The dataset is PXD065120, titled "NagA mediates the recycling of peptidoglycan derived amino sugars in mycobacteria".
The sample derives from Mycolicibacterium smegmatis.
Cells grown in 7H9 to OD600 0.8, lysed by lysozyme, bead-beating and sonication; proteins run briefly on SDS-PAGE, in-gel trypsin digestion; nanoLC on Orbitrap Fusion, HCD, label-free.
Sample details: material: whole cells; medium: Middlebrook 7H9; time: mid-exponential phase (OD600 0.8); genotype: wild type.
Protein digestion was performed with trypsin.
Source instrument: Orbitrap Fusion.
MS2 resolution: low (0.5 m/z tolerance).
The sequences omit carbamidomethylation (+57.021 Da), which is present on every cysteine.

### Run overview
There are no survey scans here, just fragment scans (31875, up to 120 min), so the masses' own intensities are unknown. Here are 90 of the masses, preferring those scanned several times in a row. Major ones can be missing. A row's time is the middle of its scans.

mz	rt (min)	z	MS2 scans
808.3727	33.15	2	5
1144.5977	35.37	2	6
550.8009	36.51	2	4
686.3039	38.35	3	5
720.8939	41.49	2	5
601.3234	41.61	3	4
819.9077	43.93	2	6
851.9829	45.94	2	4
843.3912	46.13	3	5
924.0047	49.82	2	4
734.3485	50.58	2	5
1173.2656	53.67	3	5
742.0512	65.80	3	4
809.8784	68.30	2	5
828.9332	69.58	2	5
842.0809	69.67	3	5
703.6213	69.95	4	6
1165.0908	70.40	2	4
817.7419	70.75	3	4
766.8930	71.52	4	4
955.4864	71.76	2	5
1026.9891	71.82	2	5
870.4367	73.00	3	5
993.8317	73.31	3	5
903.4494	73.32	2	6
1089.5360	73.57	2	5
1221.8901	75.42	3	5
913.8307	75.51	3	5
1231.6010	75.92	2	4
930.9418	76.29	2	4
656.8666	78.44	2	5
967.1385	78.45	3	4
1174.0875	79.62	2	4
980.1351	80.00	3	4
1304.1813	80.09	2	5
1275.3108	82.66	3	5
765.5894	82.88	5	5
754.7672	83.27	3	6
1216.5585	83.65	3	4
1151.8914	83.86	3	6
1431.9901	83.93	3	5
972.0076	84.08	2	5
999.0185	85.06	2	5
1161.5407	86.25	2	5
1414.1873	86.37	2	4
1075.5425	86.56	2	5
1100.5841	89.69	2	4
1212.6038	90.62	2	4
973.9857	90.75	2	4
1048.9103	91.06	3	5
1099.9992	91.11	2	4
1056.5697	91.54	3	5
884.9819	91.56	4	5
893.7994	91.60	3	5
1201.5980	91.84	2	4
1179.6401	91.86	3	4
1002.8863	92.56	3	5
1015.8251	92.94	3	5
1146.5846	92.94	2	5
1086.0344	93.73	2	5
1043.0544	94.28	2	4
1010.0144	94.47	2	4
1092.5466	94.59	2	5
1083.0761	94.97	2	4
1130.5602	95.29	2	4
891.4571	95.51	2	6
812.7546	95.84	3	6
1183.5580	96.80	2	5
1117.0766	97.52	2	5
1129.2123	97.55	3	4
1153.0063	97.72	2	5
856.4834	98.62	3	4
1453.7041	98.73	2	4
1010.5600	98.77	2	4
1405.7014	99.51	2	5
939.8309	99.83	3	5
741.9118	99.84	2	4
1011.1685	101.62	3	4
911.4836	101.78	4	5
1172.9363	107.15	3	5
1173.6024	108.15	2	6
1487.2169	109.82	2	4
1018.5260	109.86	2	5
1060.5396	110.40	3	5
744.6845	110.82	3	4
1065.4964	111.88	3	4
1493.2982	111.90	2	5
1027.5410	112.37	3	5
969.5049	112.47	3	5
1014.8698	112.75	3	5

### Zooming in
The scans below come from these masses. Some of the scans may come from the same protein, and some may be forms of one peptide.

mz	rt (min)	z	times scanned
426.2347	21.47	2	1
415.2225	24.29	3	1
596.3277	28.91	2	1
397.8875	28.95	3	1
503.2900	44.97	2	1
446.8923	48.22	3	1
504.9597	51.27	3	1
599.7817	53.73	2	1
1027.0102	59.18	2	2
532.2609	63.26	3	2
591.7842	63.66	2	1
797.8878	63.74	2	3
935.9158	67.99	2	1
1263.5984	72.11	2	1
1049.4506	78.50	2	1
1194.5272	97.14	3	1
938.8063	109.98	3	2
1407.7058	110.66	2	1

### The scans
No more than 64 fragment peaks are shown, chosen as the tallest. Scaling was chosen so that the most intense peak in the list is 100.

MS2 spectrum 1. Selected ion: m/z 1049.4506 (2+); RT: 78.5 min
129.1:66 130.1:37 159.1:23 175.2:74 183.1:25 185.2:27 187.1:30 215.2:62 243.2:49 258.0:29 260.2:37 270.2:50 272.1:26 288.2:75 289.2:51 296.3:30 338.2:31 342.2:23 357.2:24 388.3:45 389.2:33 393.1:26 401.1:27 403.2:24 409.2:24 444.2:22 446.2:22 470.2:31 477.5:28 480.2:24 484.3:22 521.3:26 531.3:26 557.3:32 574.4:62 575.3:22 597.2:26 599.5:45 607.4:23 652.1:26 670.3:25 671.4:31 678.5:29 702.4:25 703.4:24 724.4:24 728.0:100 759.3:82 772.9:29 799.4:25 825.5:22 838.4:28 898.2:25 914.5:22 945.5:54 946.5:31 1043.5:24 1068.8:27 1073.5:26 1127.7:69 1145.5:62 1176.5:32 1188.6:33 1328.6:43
Fragment assignments:
y(1) 175.2
y(2) 289.2
y(3) 388.3
y(4) 574.4
y(5) 702.4
y(6) 759.3
y(7) 945.5
y(9) 1073.5
y(10) 1188.6
b(2) 243.2
y(2)-NH3 272.1
b(3)-H2O 296.3
b(4)-NH3 444.2
a(2) 215.2
b(5)-H2O or y(4)-NH3 557.3
W immonium 159.1
y(7) isotope 946.5
Top candidate: EIAM[+15.9949]NMGM[+15.9949]DGAWGQWVNR
Conf.: about even
Next best: EIAM[+15.9949]NM[+15.9949]GMDGAWGQWVNR (less likely); EIAMNM[+15.9949]GM[+15.9949]DGAWGQWVNR (less likely)

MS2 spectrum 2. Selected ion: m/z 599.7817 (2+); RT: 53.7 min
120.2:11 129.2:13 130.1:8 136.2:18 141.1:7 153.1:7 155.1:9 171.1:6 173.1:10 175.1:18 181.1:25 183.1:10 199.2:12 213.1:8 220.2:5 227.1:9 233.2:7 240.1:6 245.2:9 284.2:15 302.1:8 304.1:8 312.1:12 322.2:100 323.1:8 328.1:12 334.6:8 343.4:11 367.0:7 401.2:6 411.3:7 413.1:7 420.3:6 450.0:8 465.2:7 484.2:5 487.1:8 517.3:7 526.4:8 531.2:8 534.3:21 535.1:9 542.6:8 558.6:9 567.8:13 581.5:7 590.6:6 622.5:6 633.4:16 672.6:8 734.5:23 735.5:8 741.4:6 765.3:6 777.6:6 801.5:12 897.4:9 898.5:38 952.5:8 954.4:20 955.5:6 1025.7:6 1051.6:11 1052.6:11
Fragment assignments:
y(1) 175.1
y(2) 322.2
y(4) 534.3
y(5) 633.4
y(6) 734.5
y(7) 897.4
y(8) 954.4
y(9) 1051.6
y(9)++ 526.4
b(2) 245.2
b(3) 302.1
b(4) 465.2
y(3)-NH3 420.3
b(2)-H2O 227.1
b(3)-H2O 284.2
F immonium 120.2
Y immonium 136.2
y(4) isotope 535.1
y(6) isotope 735.5
y(8) isotope 955.5
Top candidate: M[+15.9949]PGYTVPDFR
Conf.: almost certain
Next best: none

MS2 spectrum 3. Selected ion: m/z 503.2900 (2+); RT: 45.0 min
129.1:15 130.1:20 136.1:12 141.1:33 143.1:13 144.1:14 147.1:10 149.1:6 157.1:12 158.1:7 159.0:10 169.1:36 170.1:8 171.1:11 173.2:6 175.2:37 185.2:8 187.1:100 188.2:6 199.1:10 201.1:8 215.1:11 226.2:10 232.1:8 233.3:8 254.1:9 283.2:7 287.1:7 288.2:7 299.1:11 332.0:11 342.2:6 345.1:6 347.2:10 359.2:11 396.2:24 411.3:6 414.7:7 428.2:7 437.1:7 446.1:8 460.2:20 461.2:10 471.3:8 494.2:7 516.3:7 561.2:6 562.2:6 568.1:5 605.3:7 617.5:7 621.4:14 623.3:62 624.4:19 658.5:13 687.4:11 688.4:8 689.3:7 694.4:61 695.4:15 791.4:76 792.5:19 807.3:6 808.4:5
Fragment assignments:
y(1) 175.2
y(2) 288.2
y(3) 359.2
y(4) 460.2
y(5) 623.3
y(6) 694.4
y(7) 791.4
y(7)++ 396.2
b(2) 215.1
y(1)-H2O 157.1
y(3)-NH3 342.2
y(5)-H2O 605.3
a(2) 187.1
Y immonium 136.1
y(5) isotope 624.4
y(6) isotope 695.4
y(7) isotope 792.5
Top candidate: TLPAYTALR
Conf.: almost certain
Next best: none

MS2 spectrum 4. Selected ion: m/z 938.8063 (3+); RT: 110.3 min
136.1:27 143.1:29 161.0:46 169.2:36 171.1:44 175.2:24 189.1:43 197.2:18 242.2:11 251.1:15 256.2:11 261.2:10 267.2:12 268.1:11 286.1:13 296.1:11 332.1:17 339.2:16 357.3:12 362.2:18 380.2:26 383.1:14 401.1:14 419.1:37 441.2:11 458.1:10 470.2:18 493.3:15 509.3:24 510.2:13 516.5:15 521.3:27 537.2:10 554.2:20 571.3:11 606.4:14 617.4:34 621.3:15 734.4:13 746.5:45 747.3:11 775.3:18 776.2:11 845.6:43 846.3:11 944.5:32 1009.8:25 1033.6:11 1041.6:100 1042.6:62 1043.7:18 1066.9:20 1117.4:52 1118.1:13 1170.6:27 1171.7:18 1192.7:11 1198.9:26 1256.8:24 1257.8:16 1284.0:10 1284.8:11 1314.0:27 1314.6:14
Fragment assignments:
y(1) 175.2
y(4) 516.5
y(5) 617.4
y(6) 746.5
y(7) 845.6
y(8) 944.5
y(9) 1041.6
y(9)++ 521.3
y(10) 1170.6
y(13)++ 775.3
y(18)++ 1066.9
y(19)++ 1117.4
y(20)++ 1198.9
y(22)++ 1314.0
b(2) 189.1
b(4) 419.1
b(2)-H2O 171.1
b(3)-H2O 286.1
b(4)-H2O 401.1
a(2) 161.0
Y immonium 136.1
y(6) isotope 747.3
y(9) isotope 1042.6
y(10) isotope 1171.7
Top candidate: STDDYTDLQLLHELEPVVETLIDR
Conf.: almost certain
Next best: none

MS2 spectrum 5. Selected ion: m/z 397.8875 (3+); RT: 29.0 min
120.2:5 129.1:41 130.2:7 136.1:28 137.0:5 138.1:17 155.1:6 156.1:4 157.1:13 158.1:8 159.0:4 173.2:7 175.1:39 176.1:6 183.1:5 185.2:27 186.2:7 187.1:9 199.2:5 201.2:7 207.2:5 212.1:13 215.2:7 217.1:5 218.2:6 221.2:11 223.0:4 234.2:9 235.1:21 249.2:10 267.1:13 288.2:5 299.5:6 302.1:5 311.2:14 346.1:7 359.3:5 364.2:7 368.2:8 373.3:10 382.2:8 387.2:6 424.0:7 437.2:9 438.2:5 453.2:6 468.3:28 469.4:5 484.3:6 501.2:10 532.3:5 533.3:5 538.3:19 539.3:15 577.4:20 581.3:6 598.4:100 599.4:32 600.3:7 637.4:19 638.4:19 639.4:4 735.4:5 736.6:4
Fragment assignments:
y(1) 175.1
y(2) 288.2
y(3) 387.2
y(4) 501.2
y(5) 598.4
y(6) 735.4
y(6)++ 368.2
y(1)-H2O 157.1
a(2) 185.2
y(5) isotope 599.4
Top candidate: LVDEHPNVLR
Conf.: almost certain
Next best: none

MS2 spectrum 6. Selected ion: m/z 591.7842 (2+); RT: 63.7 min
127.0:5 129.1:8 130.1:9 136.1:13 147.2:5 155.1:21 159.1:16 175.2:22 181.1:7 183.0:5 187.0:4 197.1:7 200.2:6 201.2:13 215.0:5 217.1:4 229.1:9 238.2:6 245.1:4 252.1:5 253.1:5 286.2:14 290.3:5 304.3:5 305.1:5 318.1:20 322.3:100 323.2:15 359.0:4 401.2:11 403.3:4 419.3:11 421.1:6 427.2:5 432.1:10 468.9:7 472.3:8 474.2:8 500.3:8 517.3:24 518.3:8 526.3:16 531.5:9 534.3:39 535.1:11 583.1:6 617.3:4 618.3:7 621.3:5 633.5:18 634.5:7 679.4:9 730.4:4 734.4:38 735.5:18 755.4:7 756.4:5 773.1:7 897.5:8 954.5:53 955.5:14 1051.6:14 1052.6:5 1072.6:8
Against scan 2, this peptide measures about 15.99 Da lighter. Recurring here: scan 2's y(2), y(4), y(5), y(6), y(7), y(8), y(9) and y(9)++. Shifted by that mass: that scan's b(2) to 229.1, b(3) to 286.2.
Fragment assignments:
y(1) 175.2
y(2) 322.3
y(4) 534.3
y(5) 633.5
y(6) 734.4
y(7) 897.5
y(8) 954.5
y(9) 1051.6
y(9)++ 526.3
b(2) 229.1
b(3) 286.2
y(2)-H2O 304.3
y(3)-H2O 419.3
a(2) 201.2
y(4)-NH3 or y(9)-H2O++ 517.3
Y immonium 136.1
y(5) isotope 634.5
y(6) isotope 735.5
y(8) isotope 955.5
y(9) isotope 1052.6
Top candidate: MPGYTVPDFR
Conf.: almost certain
Next best: none

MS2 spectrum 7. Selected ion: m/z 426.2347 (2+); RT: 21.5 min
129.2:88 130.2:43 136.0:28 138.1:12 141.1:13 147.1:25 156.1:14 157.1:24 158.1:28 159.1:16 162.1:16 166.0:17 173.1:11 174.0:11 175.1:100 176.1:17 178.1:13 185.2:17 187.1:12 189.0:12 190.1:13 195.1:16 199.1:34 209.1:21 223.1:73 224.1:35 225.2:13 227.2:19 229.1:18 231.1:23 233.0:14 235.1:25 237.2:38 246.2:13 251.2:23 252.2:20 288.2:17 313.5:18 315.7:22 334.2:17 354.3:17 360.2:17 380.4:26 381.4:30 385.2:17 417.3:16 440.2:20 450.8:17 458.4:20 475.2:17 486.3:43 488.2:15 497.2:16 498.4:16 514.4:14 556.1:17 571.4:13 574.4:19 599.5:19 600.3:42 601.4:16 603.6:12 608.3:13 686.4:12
Fragment assignments: none made
Top candidate: no peptide assigned

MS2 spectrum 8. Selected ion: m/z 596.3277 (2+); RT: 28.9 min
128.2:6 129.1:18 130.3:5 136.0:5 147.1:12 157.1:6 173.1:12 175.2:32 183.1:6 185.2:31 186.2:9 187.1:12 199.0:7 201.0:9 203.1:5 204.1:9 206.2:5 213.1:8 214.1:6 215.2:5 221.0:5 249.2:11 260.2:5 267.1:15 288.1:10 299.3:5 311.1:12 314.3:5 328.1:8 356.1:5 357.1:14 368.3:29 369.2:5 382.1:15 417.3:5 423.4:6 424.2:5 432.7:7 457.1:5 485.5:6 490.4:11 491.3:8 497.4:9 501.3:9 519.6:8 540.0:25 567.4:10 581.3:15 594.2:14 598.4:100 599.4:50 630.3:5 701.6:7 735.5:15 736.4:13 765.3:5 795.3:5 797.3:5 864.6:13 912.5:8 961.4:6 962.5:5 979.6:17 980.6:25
The same neutral mass as scan 5, in a different charge state and at about the same time. Shared peaks include scan 5's y(1), y(2), y(4), y(5), y(6) and y(6)++.
Fragment assignments:
y(1) 175.2
y(2) 288.1
y(4) 501.3
y(5) 598.4
y(6) 735.5
y(6)++ 368.3
y(7) 864.6
y(8) 979.6
y(8)++ 490.4
y(9)++ 540.0
b(3) 328.1
b(5) 594.2
y(1)-H2O 157.1
y(8)-H2O 961.4
a(2) 185.2
y(5) isotope 599.4
Top candidate: LVDEHPNVLR
Conf.: almost certain
Next best: none

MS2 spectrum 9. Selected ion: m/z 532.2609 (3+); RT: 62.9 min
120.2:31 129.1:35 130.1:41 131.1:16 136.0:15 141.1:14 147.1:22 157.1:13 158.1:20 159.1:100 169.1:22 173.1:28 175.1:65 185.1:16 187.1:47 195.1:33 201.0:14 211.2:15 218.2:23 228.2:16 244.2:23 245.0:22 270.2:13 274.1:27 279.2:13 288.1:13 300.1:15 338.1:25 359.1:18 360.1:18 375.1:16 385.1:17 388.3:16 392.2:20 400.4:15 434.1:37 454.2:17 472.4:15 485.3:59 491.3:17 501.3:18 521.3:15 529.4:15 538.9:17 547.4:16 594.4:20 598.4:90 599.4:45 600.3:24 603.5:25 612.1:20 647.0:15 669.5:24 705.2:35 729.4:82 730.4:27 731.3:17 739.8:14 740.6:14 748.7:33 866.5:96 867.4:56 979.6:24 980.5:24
Fragment assignments:
y(1) 175.1
y(2) 338.1
y(3) 485.3
y(4) 598.4
y(7) 979.6
y(9)++ 612.1
y(10)++ 669.5
y(11)++ 705.2
y(12)++ 748.7
b(2) 187.1
y(1)-H2O 157.1
y(1)-NH3 158.1
b(2)-H2O 169.1
a(2) 159.1
y(6)++ or b(8)++ 434.1
y(5) or b(7) 729.4
y(6) or b(8) 866.5
F immonium 120.2
Y immonium 136.0
y(4) isotope 599.4
Top candidate: VSADENLHMIFYR
Conf.: almost certain
Next best: none

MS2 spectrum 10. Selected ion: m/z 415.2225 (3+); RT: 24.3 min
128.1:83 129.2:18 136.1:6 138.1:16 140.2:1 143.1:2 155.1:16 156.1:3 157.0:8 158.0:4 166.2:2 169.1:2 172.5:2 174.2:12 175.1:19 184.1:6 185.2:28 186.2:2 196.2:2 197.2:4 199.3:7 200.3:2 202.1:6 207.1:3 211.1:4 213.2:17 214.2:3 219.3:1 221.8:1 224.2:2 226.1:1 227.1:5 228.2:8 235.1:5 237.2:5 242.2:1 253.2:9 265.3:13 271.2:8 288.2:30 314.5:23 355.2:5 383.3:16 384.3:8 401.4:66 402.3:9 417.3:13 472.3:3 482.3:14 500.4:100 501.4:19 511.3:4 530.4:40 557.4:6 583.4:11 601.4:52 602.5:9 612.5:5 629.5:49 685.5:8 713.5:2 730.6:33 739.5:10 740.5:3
Fragment assignments:
y(6) 601.4
y(2)-NH3 227.1
y(3)-NH3 355.2
y(6)-H2O 583.4
y(8)++ or b(8)++ 401.4
y(6) isotope 602.5
Top candidate: EIAEEAGTAKPK
Conf.: almost certain
Next best: none

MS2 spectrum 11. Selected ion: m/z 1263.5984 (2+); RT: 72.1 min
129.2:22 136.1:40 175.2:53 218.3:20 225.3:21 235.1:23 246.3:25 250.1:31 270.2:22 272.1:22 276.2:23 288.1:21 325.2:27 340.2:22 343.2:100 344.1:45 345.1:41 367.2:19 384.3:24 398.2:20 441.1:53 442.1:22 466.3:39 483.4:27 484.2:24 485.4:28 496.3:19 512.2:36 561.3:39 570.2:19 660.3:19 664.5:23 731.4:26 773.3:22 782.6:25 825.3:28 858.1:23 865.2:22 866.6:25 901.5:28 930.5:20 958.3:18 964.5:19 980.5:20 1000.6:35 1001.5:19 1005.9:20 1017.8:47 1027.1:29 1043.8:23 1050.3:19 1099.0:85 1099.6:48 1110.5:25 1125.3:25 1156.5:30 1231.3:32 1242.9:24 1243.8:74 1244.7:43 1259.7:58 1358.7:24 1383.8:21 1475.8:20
Fragment assignments:
y(1) 175.2
y(2) 246.3
y(5) 561.3
y(9) 1017.8
y(11) 1243.8
y(12) 1358.7
y(19)++ 1043.8
y(20)++ 1125.3
b(3) 441.1
b(4) 512.2
b(18)++ 1027.1
y(9)-NH3 1000.6
b(6)-H2O 664.5
b(9)-H2O 964.5
a(2) 250.1
Y immonium 136.1
y(9)-NH3 isotope 1001.5
y(11) isotope 1244.7
Top candidate: NYYALGGQDWDPEQSKLSEVAR
Conf.: almost certain
Next best: none

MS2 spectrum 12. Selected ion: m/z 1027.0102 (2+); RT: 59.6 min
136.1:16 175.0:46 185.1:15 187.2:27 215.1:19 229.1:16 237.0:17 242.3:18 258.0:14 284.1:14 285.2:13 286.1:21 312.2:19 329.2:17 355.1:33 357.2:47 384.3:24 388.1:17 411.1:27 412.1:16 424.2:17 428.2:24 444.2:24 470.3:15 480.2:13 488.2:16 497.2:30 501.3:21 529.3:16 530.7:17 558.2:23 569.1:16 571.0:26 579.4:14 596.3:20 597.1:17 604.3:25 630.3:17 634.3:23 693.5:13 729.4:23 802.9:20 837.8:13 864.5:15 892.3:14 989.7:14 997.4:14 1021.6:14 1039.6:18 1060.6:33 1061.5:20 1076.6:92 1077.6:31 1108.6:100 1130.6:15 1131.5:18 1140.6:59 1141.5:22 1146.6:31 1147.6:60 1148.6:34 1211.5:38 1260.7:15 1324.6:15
Fragment assignments:
y(1) 175.0
y(2) 312.2
y(10) 1140.6
y(10)++ 571.0
y(11) 1211.5
y(12) 1324.6
b(2) 215.1
b(5) 444.2
b(6) 501.3
b(8) 729.4
b(3)-H2O 284.1
b(4)-H2O 355.1
b(7)-H2O 596.3
a(2) 187.2
y(10) isotope 1141.5
Top candidate: DVSAAGLDIAPNQAM[+15.9949]ASLHR
Conf.: highly likely
Next best: none

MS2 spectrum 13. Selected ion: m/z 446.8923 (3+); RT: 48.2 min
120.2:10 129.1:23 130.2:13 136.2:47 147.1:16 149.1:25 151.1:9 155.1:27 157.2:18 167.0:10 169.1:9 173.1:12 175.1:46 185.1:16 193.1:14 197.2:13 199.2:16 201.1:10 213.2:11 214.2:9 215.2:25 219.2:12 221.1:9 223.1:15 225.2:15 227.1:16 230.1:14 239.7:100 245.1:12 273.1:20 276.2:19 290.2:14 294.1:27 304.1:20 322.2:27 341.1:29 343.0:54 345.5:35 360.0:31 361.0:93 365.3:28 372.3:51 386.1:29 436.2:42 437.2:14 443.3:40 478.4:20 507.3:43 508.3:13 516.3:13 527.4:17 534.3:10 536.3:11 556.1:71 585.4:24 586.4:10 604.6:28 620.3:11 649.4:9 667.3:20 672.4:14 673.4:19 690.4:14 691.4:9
Against scan 6, this peptide measures about 156.10 Da heavier. Shared peaks include scan 6's y(1). Shifted by that mass, divided by the ion's charge: that scan's y(2) to 478.4 (y(3) here), y(4) to 690.4 (y(5) here), y(9)++ to 604.6 (y(10)++ here).
Fragment assignments:
y(1) 175.1
y(3) 478.4
y(3)++ 239.7
y(5) 690.4
y(5)++ 345.5
y(8)++ 527.4
y(9)++ 556.1
y(10)++ 604.6
b(6) 649.4
a(2) 201.1
F immonium 120.2
Y immonium 136.2
Top candidate: MPGYTVPDFRR
Conf.: almost certain
Next best: none

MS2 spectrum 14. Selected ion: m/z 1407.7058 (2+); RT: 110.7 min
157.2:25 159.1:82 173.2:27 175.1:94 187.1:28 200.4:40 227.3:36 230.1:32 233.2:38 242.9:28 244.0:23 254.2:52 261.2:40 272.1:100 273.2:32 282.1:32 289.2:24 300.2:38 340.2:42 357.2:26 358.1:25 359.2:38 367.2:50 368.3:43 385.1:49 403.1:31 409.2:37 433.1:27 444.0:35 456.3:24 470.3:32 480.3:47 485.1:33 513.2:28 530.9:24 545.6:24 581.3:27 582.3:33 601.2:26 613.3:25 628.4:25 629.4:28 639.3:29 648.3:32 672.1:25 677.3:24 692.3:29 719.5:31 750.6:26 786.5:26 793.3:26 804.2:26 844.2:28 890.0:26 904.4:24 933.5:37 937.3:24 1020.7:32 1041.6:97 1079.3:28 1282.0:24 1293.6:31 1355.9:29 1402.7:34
Fragment assignments:
y(1) 175.1
y(3) 403.1
y(9) 1041.6
b(5) 582.3
b(12) 1402.7
y(1)-H2O 157.2
Top candidate: STDDYTDLQLLHELEPVVETLIDR
Conf.: about even
Next best: none

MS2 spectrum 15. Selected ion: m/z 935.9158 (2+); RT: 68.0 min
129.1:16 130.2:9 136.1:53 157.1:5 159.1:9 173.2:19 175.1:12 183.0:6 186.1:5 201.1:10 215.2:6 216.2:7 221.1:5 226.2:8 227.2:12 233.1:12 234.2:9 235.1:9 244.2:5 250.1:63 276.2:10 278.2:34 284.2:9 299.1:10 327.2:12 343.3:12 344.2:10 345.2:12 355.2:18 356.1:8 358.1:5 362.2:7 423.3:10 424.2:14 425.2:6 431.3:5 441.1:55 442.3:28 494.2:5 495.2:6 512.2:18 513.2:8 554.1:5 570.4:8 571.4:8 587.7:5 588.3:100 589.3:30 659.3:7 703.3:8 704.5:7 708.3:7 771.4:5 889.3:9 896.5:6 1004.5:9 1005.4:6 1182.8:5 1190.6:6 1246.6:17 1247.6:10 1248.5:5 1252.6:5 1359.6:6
Compared with scan 11, this peptide measures about 655.37 Da lighter. Recurring here: that scan's b(3) and b(4). Shifted by that mass: scan 11's y(9) to 362.2 (y(3) here), y(11) to 588.3 (y(5) here), y(12) to 703.3 (y(6) here).
Fragment assignments:
y(2) 234.2
y(3) 362.2
y(5) 588.3
y(6) 703.3
y(7) 889.3
y(8) 1004.5
y(11) 1246.6
y(12) 1359.6
b(2) 278.2
b(3) 441.1
b(4) 512.2
y(1)-H2O 129.1
y(2)-H2O 216.2
y(3)-NH3 345.2
y(5)-H2O 570.4
y(5)-NH3 571.4
b(3)-H2O 423.3
b(3)-NH3 424.2
b(4)-H2O 494.2
b(4)-NH3 495.2
a(2) 250.1
Y immonium 136.1
W immonium 159.1
b(4) isotope 513.2
y(5) isotope 589.3
y(8) isotope 1005.4
y(11) isotope 1247.6
Top candidate: NYYALGGQDWDPEQSK
Conf.: almost certain
Next best: none

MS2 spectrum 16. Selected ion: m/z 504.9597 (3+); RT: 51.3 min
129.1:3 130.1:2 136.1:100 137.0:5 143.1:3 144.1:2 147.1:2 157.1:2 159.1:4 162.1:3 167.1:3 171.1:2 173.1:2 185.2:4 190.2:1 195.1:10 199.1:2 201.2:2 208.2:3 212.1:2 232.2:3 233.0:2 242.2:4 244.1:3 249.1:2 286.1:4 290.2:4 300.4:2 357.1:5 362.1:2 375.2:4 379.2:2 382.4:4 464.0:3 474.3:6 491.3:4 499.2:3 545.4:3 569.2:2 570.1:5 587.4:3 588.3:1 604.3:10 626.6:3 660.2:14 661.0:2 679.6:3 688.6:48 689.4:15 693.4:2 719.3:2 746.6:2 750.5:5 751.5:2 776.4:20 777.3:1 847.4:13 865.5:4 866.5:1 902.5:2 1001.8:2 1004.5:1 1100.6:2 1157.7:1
Fragment assignments:
y(3) 375.2
y(5) 587.4
y(6) 750.5
y(7) 865.5
y(11)++ 660.2
y(12)++ 688.6
b(2) 195.1
b(4) 379.2
b(7)++ 382.4
b(8)++ 464.0
b(10)++ 570.1
y(7)-H2O 847.4
b(3)-H2O 290.2
a(2) 167.1
Y immonium 136.1
y(5) isotope 588.3
y(6) isotope 751.5
y(7) isotope 866.5
Top candidate: HGIALRDYLVVTR
Conf.: almost certain
Next best: none

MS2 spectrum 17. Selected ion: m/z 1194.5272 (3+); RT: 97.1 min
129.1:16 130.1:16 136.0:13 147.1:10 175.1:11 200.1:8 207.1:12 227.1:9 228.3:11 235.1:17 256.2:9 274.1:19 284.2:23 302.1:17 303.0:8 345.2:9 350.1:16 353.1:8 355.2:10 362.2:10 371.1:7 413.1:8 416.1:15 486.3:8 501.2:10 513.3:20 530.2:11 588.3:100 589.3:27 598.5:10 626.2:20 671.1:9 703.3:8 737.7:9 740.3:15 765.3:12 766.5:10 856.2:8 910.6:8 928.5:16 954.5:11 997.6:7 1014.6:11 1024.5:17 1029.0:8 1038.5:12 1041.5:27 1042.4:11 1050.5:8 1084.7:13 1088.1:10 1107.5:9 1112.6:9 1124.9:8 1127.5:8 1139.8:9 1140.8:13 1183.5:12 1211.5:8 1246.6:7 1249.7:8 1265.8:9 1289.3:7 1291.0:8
Against scan 15, this peptide measures about 1710.74 Da heavier. Recurring here: scan 15's y(3), y(5), y(6) and y(11).
Fragment assignments:
y(1) 147.1
y(3) 362.2
y(5) 588.3
y(6) 703.3
y(11) 1246.6
y(18)++ 1029.0
b(2) 302.1
b(3) 416.1
b(4) 513.3
b(6) 765.3
b(7) 928.5
b(8) 1041.5
y(1)-H2O 129.1
y(3)-NH3 345.2
b(2)-H2O 284.2
a(2) 274.1
Y immonium 136.0
y(5) isotope 589.3
b(8) isotope 1042.4
Top candidate: DWNPHDYIPWSDGKNYYALGGQDWDPEQSK
Conf.: highly likely
Next best: none

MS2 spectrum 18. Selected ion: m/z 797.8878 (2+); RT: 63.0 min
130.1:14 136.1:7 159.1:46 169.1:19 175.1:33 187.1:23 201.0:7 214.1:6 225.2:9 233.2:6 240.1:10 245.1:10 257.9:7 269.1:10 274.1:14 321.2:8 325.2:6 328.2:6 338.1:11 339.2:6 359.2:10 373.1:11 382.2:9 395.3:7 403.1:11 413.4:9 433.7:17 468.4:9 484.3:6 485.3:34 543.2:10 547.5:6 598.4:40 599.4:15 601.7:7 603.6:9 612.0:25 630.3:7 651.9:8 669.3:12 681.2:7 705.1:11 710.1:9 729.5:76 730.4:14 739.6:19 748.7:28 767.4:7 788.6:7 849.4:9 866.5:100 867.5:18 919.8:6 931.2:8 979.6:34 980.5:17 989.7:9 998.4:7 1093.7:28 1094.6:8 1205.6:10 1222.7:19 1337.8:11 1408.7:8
Same neutral mass as scan 9, at another charge and at about the same time. Shared peaks include scan 9's y(2), y(3), y(4), y(7), y(9)++, y(10)++, y(11)++ and y(12)++.
Fragment assignments:
y(1) 175.1
y(2) 338.1
y(3) 485.3
y(4) 598.4
y(5) 729.5
y(6) 866.5
y(7) 979.6
y(8) 1093.7
y(8)++ 547.5
y(9) 1222.7
y(9)++ 612.0
y(10) 1337.8
y(10)++ 669.3
y(11) 1408.7
y(11)++ 705.1
y(12)++ 748.7
b(2) 187.1
b(4) 373.1
y(2)-NH3 321.2
y(3)-NH3 468.4
y(9)-NH3 1205.6
y(12)-H2O++ 739.6
b(2)-H2O 169.1
b(3)-H2O 240.1
b(5)-H2O 484.3
a(2) 159.1
y(6)++ or b(8)++ 433.7
b(8)-NH3 or y(6)-NH3 849.4
Y immonium 136.1
y(4) isotope 599.4
y(5) isotope 730.4
y(6) isotope 867.5
y(8) isotope 1094.6
Top candidate: VSADENLHMIFYR
Conf.: almost certain
Next best: none

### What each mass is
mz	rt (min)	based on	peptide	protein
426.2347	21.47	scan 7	unknown	-
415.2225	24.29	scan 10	EIAEEAGTAKPK	Transcriptional regulator, TetR family (I7FAZ6)
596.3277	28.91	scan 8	LVDEHPNVLR	Transcriptional regulator, TetR family (I7FAZ6)
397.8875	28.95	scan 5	LVDEHPNVLR	Transcriptional regulator, TetR family (I7FAZ6)
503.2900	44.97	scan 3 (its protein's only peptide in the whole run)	TLPAYTALR	Pyridoxal phosphate homeostasis protein (I7FZA1) (rests on one peptide)
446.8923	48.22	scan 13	MPGYTVPDFRR	des
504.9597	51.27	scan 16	HGIALRDYLVVTR	des
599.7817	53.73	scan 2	M[+15.9949]PGYTVPDFR	des
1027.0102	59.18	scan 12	DVSAAGLDIAPNQAM[+15.9949]ASLHR	des
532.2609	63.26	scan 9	VSADENLHMIFYR	des
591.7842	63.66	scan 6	MPGYTVPDFR	des
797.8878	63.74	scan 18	VSADENLHMIFYR	des
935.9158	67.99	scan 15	NYYALGGQDWDPEQSK	des
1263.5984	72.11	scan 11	NYYALGGQDWDPEQSKLSEVAR	des
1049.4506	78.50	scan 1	EIAM[+15.9949]NMGM[+15.9949]DGAWGQWVNR (site uncertain)	des
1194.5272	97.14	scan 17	DWNPHDYIPWSDGKNYYALGGQDWDPEQSK	des
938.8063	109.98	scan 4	STDDYTDLQLLHELEPVVETLIDR	des
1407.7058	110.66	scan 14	STDDYTDLQLLHELEPVVETLIDR (uncertain)	des, if the peptide is right

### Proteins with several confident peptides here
- Scans 1, 2, 4, 6, 9, 11, 12, 13, 15, 16, 17 and 18: 10 peptides of Acyl-acyl-carrier protein desaturase DesA1 (des, I7FL78). These scans cover residues 2-25, 32-67, 86-103, 111-123, 194-226 and 233-243 of its 334 residues. Scan 14 may belong here too.
- Scans 5, 8 and 10: 2 peptides of Transcriptional regulator, TetR family (MSMEI_0999, I7FAZ6). These scans cover residues 53-64 and 116-125 of its 245 residues.